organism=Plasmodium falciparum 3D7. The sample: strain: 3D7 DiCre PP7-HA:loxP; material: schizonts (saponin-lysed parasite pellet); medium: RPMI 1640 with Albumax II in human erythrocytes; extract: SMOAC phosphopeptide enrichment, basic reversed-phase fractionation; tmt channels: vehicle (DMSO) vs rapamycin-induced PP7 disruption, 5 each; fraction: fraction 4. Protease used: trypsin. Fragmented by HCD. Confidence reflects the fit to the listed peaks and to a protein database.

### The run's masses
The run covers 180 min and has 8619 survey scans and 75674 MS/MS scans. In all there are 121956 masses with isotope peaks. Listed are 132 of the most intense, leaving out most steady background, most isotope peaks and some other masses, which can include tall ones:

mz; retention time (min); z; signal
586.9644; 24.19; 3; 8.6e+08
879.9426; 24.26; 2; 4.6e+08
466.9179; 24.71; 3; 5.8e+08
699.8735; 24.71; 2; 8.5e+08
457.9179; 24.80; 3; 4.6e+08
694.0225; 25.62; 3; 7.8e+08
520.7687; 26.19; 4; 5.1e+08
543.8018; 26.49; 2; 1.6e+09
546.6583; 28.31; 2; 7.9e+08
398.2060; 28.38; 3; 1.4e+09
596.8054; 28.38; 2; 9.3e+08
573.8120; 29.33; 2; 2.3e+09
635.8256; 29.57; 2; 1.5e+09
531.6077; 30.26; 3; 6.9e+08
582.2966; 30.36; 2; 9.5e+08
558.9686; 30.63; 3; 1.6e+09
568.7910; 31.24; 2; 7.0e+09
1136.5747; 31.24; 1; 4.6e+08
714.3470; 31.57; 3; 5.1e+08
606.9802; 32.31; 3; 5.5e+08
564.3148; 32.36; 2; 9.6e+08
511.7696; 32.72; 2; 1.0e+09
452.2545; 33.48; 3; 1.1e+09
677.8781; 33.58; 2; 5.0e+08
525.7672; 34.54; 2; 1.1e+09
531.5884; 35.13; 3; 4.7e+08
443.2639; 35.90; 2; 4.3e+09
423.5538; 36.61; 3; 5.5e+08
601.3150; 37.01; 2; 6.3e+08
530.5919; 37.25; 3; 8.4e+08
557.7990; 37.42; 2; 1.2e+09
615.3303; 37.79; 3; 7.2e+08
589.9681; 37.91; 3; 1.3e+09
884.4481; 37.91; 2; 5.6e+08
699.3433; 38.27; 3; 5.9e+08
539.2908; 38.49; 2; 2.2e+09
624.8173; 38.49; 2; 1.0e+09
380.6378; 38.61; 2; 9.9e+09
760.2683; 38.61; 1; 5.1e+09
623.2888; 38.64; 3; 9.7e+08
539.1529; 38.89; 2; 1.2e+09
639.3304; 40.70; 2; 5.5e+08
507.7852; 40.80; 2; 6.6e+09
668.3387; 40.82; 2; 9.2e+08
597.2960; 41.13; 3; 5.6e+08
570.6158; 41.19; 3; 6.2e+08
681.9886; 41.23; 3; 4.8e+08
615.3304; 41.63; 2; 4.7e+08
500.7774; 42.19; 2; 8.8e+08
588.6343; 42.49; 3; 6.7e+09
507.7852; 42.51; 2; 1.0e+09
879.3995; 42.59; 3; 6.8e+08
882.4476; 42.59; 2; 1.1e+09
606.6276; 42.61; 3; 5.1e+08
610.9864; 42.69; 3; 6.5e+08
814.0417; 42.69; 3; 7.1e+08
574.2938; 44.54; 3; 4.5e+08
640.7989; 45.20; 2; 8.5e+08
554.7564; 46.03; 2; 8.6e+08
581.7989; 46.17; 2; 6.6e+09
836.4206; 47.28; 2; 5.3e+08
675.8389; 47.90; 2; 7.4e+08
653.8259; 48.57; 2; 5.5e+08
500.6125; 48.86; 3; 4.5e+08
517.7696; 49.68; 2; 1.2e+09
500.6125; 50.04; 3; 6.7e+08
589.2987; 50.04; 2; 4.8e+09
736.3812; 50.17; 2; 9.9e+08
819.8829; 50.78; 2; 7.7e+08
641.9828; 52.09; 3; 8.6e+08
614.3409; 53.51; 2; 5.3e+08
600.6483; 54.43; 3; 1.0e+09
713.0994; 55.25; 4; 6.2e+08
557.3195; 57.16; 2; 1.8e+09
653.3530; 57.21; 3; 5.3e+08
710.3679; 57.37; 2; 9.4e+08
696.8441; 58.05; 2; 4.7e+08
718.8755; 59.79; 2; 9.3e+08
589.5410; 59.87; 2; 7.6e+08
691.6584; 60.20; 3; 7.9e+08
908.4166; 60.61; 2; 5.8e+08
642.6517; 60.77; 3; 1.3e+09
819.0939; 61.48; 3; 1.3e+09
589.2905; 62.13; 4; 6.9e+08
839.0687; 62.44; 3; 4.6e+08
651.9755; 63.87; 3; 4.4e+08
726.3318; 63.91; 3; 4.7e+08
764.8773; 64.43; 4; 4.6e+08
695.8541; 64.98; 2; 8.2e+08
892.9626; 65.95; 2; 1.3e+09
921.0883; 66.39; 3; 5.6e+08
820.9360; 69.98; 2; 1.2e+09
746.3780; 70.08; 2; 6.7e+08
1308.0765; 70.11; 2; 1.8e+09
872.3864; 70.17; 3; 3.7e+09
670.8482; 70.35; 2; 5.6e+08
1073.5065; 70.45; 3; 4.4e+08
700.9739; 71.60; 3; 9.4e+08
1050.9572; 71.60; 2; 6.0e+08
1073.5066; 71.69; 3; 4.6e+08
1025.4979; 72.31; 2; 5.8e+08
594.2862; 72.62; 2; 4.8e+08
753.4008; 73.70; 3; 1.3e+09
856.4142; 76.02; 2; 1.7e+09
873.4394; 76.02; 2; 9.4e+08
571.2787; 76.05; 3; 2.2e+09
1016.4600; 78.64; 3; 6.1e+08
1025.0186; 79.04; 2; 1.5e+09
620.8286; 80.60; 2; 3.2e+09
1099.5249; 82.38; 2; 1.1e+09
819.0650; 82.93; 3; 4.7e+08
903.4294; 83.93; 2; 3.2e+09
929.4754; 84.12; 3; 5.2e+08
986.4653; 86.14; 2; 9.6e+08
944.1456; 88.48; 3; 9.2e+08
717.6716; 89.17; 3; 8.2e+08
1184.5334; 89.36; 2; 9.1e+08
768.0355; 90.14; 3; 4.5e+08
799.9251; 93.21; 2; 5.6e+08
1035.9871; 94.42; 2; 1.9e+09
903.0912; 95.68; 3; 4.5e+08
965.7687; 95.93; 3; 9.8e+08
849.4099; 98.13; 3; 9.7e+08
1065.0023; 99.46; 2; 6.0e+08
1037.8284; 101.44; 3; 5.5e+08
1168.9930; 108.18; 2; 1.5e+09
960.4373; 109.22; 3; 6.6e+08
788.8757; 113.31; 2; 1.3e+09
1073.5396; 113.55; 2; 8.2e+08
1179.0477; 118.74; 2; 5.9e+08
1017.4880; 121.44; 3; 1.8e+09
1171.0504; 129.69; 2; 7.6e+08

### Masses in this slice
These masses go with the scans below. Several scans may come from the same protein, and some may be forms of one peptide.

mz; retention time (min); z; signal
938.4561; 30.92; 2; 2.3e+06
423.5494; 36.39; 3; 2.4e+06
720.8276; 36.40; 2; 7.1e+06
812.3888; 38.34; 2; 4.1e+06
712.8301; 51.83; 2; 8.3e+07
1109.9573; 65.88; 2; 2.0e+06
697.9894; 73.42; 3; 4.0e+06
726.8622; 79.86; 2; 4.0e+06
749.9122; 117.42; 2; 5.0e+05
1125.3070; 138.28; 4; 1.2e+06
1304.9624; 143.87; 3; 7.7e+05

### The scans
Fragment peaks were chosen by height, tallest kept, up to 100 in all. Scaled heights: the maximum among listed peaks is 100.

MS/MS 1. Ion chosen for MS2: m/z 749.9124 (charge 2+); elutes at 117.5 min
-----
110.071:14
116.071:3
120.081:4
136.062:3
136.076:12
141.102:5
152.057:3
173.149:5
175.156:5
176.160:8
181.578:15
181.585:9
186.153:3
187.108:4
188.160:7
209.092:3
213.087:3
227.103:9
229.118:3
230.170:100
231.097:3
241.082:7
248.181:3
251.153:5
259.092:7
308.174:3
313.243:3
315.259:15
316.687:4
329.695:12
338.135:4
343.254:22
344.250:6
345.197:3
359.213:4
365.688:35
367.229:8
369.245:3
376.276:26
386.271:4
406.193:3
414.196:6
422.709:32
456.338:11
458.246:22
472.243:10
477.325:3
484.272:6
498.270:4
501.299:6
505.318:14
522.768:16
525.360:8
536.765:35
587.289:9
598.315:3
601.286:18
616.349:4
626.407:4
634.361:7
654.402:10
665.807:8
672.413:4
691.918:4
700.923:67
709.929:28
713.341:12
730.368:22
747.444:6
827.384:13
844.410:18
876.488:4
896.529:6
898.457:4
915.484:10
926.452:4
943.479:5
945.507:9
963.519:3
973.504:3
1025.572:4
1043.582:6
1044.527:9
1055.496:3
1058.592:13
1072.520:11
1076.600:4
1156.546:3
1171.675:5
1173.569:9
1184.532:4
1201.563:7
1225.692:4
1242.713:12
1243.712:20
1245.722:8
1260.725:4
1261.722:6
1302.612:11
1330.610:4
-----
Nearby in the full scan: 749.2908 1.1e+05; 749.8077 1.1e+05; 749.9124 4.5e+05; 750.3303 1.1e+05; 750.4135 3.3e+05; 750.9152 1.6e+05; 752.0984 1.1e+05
Peptide: [+229.1629]-LLS[+79.9663]EIEEK[+229.1629]
How sure: confident, 98%
Assignments: tag ion 230.170, p-H3PO4^2 700.923, y1 376.276, b1 343.254, a1 315.259, y2 505.318, y7-H3PO4 1058.592, b2 456.338, b4-H3PO4 654.402, y6-H3PO4 945.507, b3-H3PO4 525.360, y3 634.361, b6-H3PO4 896.529, y4 747.444, y5 876.488, b7-H3PO4 1025.572, y3-H2O 616.349

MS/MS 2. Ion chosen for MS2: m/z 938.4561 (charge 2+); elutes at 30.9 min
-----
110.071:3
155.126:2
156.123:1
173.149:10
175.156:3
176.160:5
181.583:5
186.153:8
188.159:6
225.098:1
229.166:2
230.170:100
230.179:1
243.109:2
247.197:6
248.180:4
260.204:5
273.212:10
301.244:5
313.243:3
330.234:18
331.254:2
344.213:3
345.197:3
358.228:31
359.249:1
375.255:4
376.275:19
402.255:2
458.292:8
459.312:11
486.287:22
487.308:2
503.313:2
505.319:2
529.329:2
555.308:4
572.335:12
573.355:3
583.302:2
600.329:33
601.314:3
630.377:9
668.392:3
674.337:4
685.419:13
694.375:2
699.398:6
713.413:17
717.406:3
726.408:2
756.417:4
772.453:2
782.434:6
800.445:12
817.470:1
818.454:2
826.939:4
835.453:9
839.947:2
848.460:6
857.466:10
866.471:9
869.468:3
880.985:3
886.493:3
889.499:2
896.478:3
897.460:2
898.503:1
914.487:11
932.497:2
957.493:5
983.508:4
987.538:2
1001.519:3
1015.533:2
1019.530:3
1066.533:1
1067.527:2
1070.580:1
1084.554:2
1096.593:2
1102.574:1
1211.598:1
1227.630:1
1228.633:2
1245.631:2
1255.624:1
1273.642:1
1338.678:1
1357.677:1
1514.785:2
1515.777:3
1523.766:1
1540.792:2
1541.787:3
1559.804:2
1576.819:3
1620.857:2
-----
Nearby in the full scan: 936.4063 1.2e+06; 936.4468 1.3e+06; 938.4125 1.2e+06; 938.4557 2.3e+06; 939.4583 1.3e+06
Peptide: [+229.1629]-QQNISNTS[+79.9663]GNM[+15.9949]K[+229.1629]
How sure: probable, 95%
Assignments: tag ion 230.170, b3 600.329, b1 358.228, b2 486.287, y1 376.275, a1 330.234, b4 713.413, a4 685.419, b5 800.445, a3 572.335, b6 914.487, y2-CH4SO 459.312, y4-CH4SO 630.377, a2 458.292, b5-H2O 782.434, y3-CH4SO 573.355, b6-H2O 896.478, a6 886.493, b8-H3PO4 1084.554, b6-NH3 897.460, b7 1015.533, b3-NH3 583.302, a7 987.538, y4 694.375, a5 772.453, b10-H3PO4 1255.624, y1-NH3 359.249

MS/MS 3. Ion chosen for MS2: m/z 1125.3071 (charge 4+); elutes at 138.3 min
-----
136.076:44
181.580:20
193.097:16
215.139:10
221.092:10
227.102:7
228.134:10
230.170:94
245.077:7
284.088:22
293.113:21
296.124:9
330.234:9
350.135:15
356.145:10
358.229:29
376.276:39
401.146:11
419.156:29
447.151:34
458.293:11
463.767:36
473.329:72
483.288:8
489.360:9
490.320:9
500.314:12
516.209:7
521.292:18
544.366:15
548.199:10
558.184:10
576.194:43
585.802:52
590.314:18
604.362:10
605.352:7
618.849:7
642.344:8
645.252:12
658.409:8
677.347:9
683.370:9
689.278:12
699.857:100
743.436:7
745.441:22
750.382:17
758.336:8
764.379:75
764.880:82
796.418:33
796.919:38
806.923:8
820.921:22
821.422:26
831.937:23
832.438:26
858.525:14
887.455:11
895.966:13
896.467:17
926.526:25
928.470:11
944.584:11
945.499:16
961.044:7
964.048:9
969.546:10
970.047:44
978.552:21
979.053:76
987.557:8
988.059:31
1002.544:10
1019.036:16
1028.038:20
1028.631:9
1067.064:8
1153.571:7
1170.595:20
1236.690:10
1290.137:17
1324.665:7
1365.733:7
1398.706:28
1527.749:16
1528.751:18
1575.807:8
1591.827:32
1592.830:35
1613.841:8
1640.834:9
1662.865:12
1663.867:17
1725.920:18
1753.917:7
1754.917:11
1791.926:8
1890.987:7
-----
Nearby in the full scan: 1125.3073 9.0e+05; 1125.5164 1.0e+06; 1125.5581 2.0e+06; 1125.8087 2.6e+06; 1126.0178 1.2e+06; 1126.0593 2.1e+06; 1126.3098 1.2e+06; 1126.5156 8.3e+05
Peptide: [+229.1629]-NRPLTDEDLDELLPS[+79.9663]EGYEIVQAPEEYEAIRNNK[+229.1629]
How sure: likely, 65%
Alternative assignments: [+229.1629]-NRPLTDEDLDELLPSEGY[+79.9663]EIVQAPEEYEAIRNNK[+229.1629] - unlikely, 35%
Same sequence; the site is what is uncertain.
Assignments, assuming the first: b10^2 699.857, tag ion 230.170, b11^2 M+1 764.880, b11^2 764.379, b8^2 585.802, Imm-Y 136.076, y1 376.276, y11^2 M+1 796.919, b6^2 463.767, y11 M+1 1592.830, y11^2 796.418, y11 1591.827, b10 1398.706, y12^2 M+1 832.438, b12^2 M+1 821.422, b6 926.526, y12^2 831.937, b12^2 820.921, b8 1170.595, a13 1725.920, b11 M+1 1528.751, y12 M+1 1663.867, y13^2 M+1 896.467, b11 1527.749, y14^2 945.499, EGY internal 350.135, y13^2 895.966, b2 500.314, y12 1662.865, b13 M+1 1754.917, y6 944.584, y13-NH3^2 887.455, y8 1236.690, y3 604.362, PEE internal 356.145, b12 1640.834, y9^2 683.370, y2 490.320, b2-NH3 483.288, b9^2 642.344, y4-NH3 743.436, b8-NH3 1153.571, y9 1365.733, y8^2 618.849, b13 1753.917

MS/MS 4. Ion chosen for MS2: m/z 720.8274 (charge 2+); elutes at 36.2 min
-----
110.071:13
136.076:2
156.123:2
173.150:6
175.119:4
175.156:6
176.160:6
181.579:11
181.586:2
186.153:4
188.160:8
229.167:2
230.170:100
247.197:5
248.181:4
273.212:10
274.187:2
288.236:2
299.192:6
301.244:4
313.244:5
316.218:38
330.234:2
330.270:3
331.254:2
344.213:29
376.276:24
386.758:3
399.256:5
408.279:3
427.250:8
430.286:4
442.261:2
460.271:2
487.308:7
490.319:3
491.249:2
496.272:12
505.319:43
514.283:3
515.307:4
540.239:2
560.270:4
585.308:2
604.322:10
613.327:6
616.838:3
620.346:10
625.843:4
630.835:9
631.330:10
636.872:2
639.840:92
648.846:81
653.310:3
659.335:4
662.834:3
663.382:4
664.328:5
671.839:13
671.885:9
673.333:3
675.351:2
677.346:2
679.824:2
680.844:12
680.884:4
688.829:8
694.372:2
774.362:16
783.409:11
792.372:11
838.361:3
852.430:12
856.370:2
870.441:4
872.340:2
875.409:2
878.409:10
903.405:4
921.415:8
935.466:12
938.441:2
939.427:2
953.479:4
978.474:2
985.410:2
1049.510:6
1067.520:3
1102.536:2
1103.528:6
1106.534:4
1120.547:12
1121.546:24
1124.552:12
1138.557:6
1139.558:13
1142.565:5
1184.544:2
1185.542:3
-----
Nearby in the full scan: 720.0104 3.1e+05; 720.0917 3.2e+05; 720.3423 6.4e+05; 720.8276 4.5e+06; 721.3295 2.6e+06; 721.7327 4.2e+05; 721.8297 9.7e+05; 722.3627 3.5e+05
Peptide: [+229.1629]-NM[+15.9949]S[+79.9663]YDEK[+229.1629]
How sure: confident, 99%
Assignments: tag ion 230.170, y2 505.319, a1 316.218, b1 344.213, y1 376.276, p-H3PO4^2 671.839, y5-H3PO4 852.430, y4 783.409, y3 620.346, p-CH4SO^2 688.829, b2-CH4SO 427.250, y2-H2O 487.308, b3-H3PO4 560.270, b5-H3PO4 838.361, Imm-Y 136.076, b5-CH4SO 872.340, b2 491.249

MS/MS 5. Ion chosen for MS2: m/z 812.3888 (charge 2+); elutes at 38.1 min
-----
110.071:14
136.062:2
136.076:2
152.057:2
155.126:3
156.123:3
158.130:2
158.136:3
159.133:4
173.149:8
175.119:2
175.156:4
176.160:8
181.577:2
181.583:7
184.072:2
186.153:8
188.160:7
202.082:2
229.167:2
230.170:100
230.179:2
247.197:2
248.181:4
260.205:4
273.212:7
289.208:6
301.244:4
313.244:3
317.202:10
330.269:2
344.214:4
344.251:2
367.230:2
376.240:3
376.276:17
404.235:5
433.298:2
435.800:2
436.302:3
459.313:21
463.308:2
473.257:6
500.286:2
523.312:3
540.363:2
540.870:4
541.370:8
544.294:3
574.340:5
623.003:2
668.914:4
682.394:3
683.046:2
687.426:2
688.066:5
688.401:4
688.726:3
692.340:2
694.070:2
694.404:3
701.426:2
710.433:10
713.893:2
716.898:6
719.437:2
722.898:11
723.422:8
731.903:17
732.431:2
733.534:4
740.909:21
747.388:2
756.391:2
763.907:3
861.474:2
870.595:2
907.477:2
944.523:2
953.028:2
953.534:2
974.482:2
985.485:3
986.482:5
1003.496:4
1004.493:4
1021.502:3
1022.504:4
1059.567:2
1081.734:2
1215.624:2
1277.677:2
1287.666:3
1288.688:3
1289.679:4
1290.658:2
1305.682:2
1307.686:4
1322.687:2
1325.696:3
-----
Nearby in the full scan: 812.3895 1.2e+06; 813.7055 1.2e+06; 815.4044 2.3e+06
Peptide: [+229.1629]-SSSSNT[+79.9663]IDM[+15.9949]K[+229.1629]
How sure: likely, 65%
Alternative assignments: [+229.1629]-SSS[+79.9663]SNTIDM[+15.9949]K[+229.1629] - unlikely, 20%; [+229.1629]-SSSS[+79.9663]NTIDM[+15.9949]K[+229.1629] - unlikely, 5%
Same sequence; the site is what is uncertain.
Assignments, assuming the first: tag ion 230.170, y2-CH4SO 459.313, y1 376.276, b1 317.202, b3-H2O 473.257, a1 289.208, y3-CH4SO 574.340, b2 404.235, b8-H3PO4 M+1 1004.493, b8-H3PO4 1003.496, a2 376.240, y2 523.312, b5 692.340, y4-CH4SO 687.426

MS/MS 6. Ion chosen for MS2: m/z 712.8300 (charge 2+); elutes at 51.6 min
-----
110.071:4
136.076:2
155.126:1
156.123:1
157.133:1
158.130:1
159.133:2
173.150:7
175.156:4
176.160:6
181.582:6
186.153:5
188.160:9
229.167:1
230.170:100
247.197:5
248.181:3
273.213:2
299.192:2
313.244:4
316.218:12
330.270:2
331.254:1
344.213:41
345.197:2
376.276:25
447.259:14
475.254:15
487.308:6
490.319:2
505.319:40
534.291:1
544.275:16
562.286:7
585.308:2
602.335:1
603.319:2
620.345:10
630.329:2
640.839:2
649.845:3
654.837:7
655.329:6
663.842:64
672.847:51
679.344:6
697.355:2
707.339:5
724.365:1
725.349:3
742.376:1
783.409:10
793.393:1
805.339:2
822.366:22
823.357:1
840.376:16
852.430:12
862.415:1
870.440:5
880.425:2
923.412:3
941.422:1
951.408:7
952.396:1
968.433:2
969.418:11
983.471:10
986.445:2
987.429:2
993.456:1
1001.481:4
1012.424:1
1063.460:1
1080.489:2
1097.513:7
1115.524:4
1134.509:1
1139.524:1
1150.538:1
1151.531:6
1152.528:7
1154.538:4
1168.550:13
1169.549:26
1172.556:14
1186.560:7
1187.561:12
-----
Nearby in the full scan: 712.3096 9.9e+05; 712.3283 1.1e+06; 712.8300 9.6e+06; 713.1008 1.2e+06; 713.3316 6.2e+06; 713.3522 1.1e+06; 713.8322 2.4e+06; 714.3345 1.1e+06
Relative to scan 4, the neutral mass is about 15.99 Da lighter. The peaks in common include scan 4's b1, y1, y2, y3 and y4. Shifted by that mass: scan 4's b2 to 475.254.
Peptide: [+229.1629]-NMS[+79.9663]YDEK[+229.1629]
How sure: confident, 99%
Assignments: tag ion 230.170, p-H3PO4^2 663.842, b1 344.213, y2 505.319, y1 376.276, b5-H3PO4 822.366, b3-H3PO4 544.275, b2 475.254, a2 447.259, a1 316.218, y5-H3PO4 852.430, y4 783.409, y6-H3PO4 983.471, y3 620.345, b6-H3PO4 951.408, y2-H2O 487.308, b4-H3PO4 707.339, Imm-Y 136.076, y3-NH3 603.319, y3-H2O 602.335

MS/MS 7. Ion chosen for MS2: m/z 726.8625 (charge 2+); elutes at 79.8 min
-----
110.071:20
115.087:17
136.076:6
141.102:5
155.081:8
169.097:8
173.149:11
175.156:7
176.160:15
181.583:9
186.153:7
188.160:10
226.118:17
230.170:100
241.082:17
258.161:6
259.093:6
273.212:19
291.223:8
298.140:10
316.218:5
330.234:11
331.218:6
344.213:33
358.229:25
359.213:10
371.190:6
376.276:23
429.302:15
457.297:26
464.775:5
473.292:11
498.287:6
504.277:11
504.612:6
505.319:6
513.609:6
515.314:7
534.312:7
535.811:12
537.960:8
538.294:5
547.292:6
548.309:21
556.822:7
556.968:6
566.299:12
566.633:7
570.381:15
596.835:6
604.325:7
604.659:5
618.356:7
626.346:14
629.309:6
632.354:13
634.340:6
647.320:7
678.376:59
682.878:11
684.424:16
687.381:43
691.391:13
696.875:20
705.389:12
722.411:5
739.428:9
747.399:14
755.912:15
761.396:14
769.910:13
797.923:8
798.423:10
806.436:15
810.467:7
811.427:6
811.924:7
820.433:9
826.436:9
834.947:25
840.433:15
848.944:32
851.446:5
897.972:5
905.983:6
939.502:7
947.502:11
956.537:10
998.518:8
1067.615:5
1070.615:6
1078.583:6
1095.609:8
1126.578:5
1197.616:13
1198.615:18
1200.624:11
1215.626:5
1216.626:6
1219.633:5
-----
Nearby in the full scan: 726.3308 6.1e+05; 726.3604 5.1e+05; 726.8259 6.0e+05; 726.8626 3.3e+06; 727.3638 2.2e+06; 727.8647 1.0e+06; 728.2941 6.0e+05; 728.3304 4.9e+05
Peptide: [+229.1629]-QFES[+79.9663]FEK[+229.1629]
How sure: probable, 90%
Assignments: tag ion 230.170, b1 358.229, y1 376.276, a1 330.234, b3 634.340, y2 505.319

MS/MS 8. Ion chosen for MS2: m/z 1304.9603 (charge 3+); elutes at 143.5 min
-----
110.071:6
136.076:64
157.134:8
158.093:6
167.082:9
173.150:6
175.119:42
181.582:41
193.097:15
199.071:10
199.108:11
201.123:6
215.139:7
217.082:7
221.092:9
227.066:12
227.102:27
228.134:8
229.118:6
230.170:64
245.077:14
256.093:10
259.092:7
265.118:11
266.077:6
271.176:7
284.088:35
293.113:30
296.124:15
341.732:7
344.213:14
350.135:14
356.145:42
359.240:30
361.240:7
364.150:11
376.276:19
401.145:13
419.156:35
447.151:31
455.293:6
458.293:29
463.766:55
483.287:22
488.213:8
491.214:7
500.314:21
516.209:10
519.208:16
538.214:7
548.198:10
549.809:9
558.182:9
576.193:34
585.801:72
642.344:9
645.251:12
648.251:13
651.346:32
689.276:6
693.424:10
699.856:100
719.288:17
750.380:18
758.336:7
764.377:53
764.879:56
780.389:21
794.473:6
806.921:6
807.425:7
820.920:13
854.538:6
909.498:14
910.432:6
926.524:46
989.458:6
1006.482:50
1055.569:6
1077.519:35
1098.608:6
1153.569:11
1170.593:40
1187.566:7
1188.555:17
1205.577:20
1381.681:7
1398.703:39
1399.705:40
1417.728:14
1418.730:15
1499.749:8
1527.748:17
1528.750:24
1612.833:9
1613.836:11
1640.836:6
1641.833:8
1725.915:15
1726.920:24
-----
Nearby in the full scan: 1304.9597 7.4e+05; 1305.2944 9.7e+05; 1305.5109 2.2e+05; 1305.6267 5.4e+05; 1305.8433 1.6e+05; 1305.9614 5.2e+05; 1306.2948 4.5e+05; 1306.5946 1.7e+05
Peptide: [+229.1629]-NRPLTDEDLDELLPS[+79.9663]EGYEIVQAPEEYEAIR
How sure: probable, 90%
Alternative assignments: [+229.1629]-NRPLTDEDLDELLPSEGY[+79.9663]EIVQAPEEYEAIR - unlikely, 10%
Same sequence; the site is what is uncertain.
Assignments, assuming the first: b10^2 699.856, b8^2 585.801, tag ion 230.170, Imm-Y 136.076, y13-H2O^2 764.879, b6^2 463.766, b11^2 764.377, y8 1006.482, b6 926.524, y1 175.119, PEE internal 356.145, b10 M+1 1399.705, b8 1170.593, b10 1398.703, y9 1077.519, y5 651.346, YE internal 293.113, y3 359.240, PE internal 227.102, y13-H2O 1528.750, b2-NH3 483.287, b2 500.314, y6 780.389, y10 1205.577, y10-NH3 1188.555, b11 1527.748, PEEYEA internal 719.288, PEEY internal 519.208, y12 M+1 1418.730, GY-CO internal 193.097, EGY internal 350.135, b6-NH3 909.498, b1 344.213, y12 1417.728, DE internal 245.077, PEEYE internal 648.251, b12^2 820.920, DE-H2O internal 227.066, YEA internal 364.150, b8-NH3 1153.569, YE-CO internal 265.118, a12 M+1 1613.836, PE-CO internal 199.108, b4-NH3 693.424, TD-H2O internal 199.071, a12 1612.833, b9^2 642.344, GY internal 221.092, b12 M+1 1641.833, VQ internal 228.134, a11 1499.749, TD internal 217.082, b10-NH3 1381.681, y2-NH3 271.176, EE internal 259.092, LT internal 215.139, y10-H2O 1187.566, y8-NH3 989.458, DL-CO internal 201.123, b5-NH3 794.473, b7 1055.569, y1-NH3 158.093, DL internal 229.118, b12 1640.836

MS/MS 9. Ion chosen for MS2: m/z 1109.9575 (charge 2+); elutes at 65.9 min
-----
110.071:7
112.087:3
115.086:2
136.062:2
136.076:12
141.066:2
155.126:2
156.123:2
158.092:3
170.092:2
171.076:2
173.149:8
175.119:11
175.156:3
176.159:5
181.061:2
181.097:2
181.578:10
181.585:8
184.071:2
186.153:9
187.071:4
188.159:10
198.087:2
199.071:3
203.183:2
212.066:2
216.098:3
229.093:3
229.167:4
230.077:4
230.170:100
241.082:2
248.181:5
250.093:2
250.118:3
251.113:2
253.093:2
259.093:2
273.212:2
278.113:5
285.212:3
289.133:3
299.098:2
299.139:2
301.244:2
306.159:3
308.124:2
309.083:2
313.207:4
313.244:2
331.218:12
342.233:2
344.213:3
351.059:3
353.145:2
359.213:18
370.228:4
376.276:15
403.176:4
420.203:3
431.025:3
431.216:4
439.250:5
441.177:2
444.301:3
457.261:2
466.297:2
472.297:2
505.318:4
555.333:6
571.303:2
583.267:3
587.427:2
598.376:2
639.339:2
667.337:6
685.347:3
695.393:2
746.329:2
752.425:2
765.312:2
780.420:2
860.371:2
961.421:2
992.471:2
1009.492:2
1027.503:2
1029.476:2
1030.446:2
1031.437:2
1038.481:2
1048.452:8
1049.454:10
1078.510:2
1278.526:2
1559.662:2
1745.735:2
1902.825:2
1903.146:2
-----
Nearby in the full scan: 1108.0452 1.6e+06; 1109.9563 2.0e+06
Peptide: [+229.1629]-M[+15.9949]GS[+79.9663]NNINDSTNYYNMR
How sure: probable, 85%
Alternative assignments: other - unlikely, 15%
Assignments: tag ion 230.170, Imm-Y 136.076, y1 175.119, y8 M+1 1049.454, y8 1048.452, y3-NH3 403.176, b2-CH4SO 370.228, y2-NH3 289.133, y2 306.159, y1-NH3 158.092, y4 583.267, Imm-R-NH3 112.087, y3 420.203, y6 860.371, y5 746.329, y7 961.421, y8-H2O 1030.446, b5-CH4SO 765.312

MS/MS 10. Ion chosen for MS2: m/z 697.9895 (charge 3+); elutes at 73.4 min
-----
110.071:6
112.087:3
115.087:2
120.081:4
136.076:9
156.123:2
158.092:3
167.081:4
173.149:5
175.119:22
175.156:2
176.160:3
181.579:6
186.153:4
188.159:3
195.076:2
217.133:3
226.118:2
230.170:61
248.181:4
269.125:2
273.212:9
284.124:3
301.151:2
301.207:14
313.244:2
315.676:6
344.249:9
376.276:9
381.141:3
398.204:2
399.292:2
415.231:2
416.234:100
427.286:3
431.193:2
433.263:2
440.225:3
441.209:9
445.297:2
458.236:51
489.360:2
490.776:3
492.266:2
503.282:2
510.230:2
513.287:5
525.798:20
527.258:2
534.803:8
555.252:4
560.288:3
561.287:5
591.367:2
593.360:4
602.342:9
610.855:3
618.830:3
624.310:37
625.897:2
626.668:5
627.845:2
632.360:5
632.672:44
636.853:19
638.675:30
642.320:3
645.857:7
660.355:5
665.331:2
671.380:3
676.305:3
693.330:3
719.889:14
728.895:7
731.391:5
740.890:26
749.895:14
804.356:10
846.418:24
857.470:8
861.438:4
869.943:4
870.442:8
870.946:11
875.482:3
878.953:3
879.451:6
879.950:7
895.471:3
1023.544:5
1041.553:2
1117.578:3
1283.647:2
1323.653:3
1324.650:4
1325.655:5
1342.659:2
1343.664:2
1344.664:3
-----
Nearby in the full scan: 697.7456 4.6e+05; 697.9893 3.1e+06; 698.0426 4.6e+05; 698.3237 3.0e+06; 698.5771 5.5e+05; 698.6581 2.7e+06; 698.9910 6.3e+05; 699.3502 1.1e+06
Peptide: [+229.1629]-ADPFADK[+229.1629]S[+79.9663]PS[+79.9663]PGER
How sure: confident, 99%
Assignments: b2 416.234, tag ion 230.170, y4 458.236, y6-H3PO4 624.310, b6 846.418, y1 175.119, b8-H3PO4^2 636.853, b1 301.207, a1 273.212, b7^2 602.342, y4-NH3 441.209, b3 513.287, b4 660.355, b5 731.391, a4 632.360, Imm-F 120.081, y4-H2O 440.225, Imm-R-NH3 112.087, PGE internal 284.124, y1-NH3 158.092, DPFA internal 431.193, p-H3PO4^3 665.331, y5-H3PO4 527.258

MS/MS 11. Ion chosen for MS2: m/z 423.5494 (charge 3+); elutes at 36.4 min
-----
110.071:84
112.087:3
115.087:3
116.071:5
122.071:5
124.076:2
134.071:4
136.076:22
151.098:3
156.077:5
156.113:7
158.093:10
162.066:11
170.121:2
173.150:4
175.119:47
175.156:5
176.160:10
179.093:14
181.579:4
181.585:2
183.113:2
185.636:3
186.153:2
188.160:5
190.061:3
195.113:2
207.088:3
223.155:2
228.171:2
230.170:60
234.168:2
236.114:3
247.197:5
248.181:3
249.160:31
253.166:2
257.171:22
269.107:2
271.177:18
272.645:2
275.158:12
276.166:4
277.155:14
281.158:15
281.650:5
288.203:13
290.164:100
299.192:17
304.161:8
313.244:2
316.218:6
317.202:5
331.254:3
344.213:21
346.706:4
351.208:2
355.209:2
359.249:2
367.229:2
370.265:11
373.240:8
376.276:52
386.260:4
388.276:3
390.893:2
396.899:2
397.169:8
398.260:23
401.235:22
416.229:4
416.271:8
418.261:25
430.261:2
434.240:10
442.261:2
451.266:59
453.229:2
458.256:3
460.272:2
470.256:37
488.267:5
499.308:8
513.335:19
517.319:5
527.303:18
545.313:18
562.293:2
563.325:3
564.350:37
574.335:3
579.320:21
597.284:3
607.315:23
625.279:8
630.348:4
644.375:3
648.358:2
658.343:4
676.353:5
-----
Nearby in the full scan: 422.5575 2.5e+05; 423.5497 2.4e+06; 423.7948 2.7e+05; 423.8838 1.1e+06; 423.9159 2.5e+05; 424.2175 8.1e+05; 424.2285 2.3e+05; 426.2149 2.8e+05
Peptide: [+229.1629]-NGS[+79.9663]HIYLR
How sure: confident, 99%
Assignments: Imm-H 110.071, tag ion 230.170, y3 451.266, y1 175.119, b3-H3PO4 470.256, y4 564.350, b4-H3PO4 607.315, b2 401.235, Imm-Y 136.076, b1 344.213, y2-NH3 271.177, y2 288.203, y1-NH3 158.093, y3-NH3 434.240, b4-H3PO4^2 304.161, a2 373.240, a1 316.218, Imm-R-NH3 112.087, y5^2 351.208, p-H3PO4^3 390.893

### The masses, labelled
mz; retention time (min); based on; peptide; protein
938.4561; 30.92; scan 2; [+229.1629]-QQNISNTS[+79.9663]GNM[+15.9949]K[+229.1629]; PFE0570w
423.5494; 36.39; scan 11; [+229.1629]-NGS[+79.9663]HIYLR; PFE0570w
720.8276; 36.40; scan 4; [+229.1629]-NM[+15.9949]S[+79.9663]YDEK[+229.1629]; Splicing factor 3B subunit 1, putative (O77327)
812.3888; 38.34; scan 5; [+229.1629]-SSSSNT[+79.9663]IDM[+15.9949]K[+229.1629] (site uncertain); PFE0570w
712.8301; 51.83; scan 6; [+229.1629]-NMS[+79.9663]YDEK[+229.1629]; Splicing factor 3B subunit 1, putative (O77327)
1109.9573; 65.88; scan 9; [+229.1629]-M[+15.9949]GS[+79.9663]NNINDSTNYYNMR; PFE0570w
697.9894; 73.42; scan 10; [+229.1629]-ADPFADK[+229.1629]S[+79.9663]PS[+79.9663]PGER; Splicing factor 3B subunit 1, putative (O77327)
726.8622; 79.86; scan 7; [+229.1629]-QFES[+79.9663]FEK[+229.1629]; PFE0570w
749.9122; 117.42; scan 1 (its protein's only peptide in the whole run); [+229.1629]-LLS[+79.9663]EIEEK[+229.1629]; Large subunit GTPase 1, putative (Q8ILF2) (rests on one peptide)
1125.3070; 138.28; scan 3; [+229.1629]-NRPLTDEDLDELLPS[+79.9663]EGYEIVQAPEEYEAIRNNK[+229.1629] (site uncertain); Splicing factor 3B subunit 1, putative (O77327)
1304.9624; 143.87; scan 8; [+229.1629]-NRPLTDEDLDELLPS[+79.9663]EGYEIVQAPEEYEAIR (site uncertain); Splicing factor 3B subunit 1, putative (O77327)

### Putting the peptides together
- Scans 2, 5, 7, 9 and 11: 5 peptides of MATH and LRR domain-containing protein PFE0570w (PFE0570w, Q8I3Z1). These scans cover residues 8398-8407, 8561-8576, 9178-9185, 9543-9549 and 9887-9898 of its 10061 residues.
- Scans 3, 4, 6, 8 and 10: 4 peptides of Splicing factor 3B subunit 1, putative (PF3D7_0308900, O77327). These scans cover residues 21-27, 139-152 and 407-440 of its 1386 residues.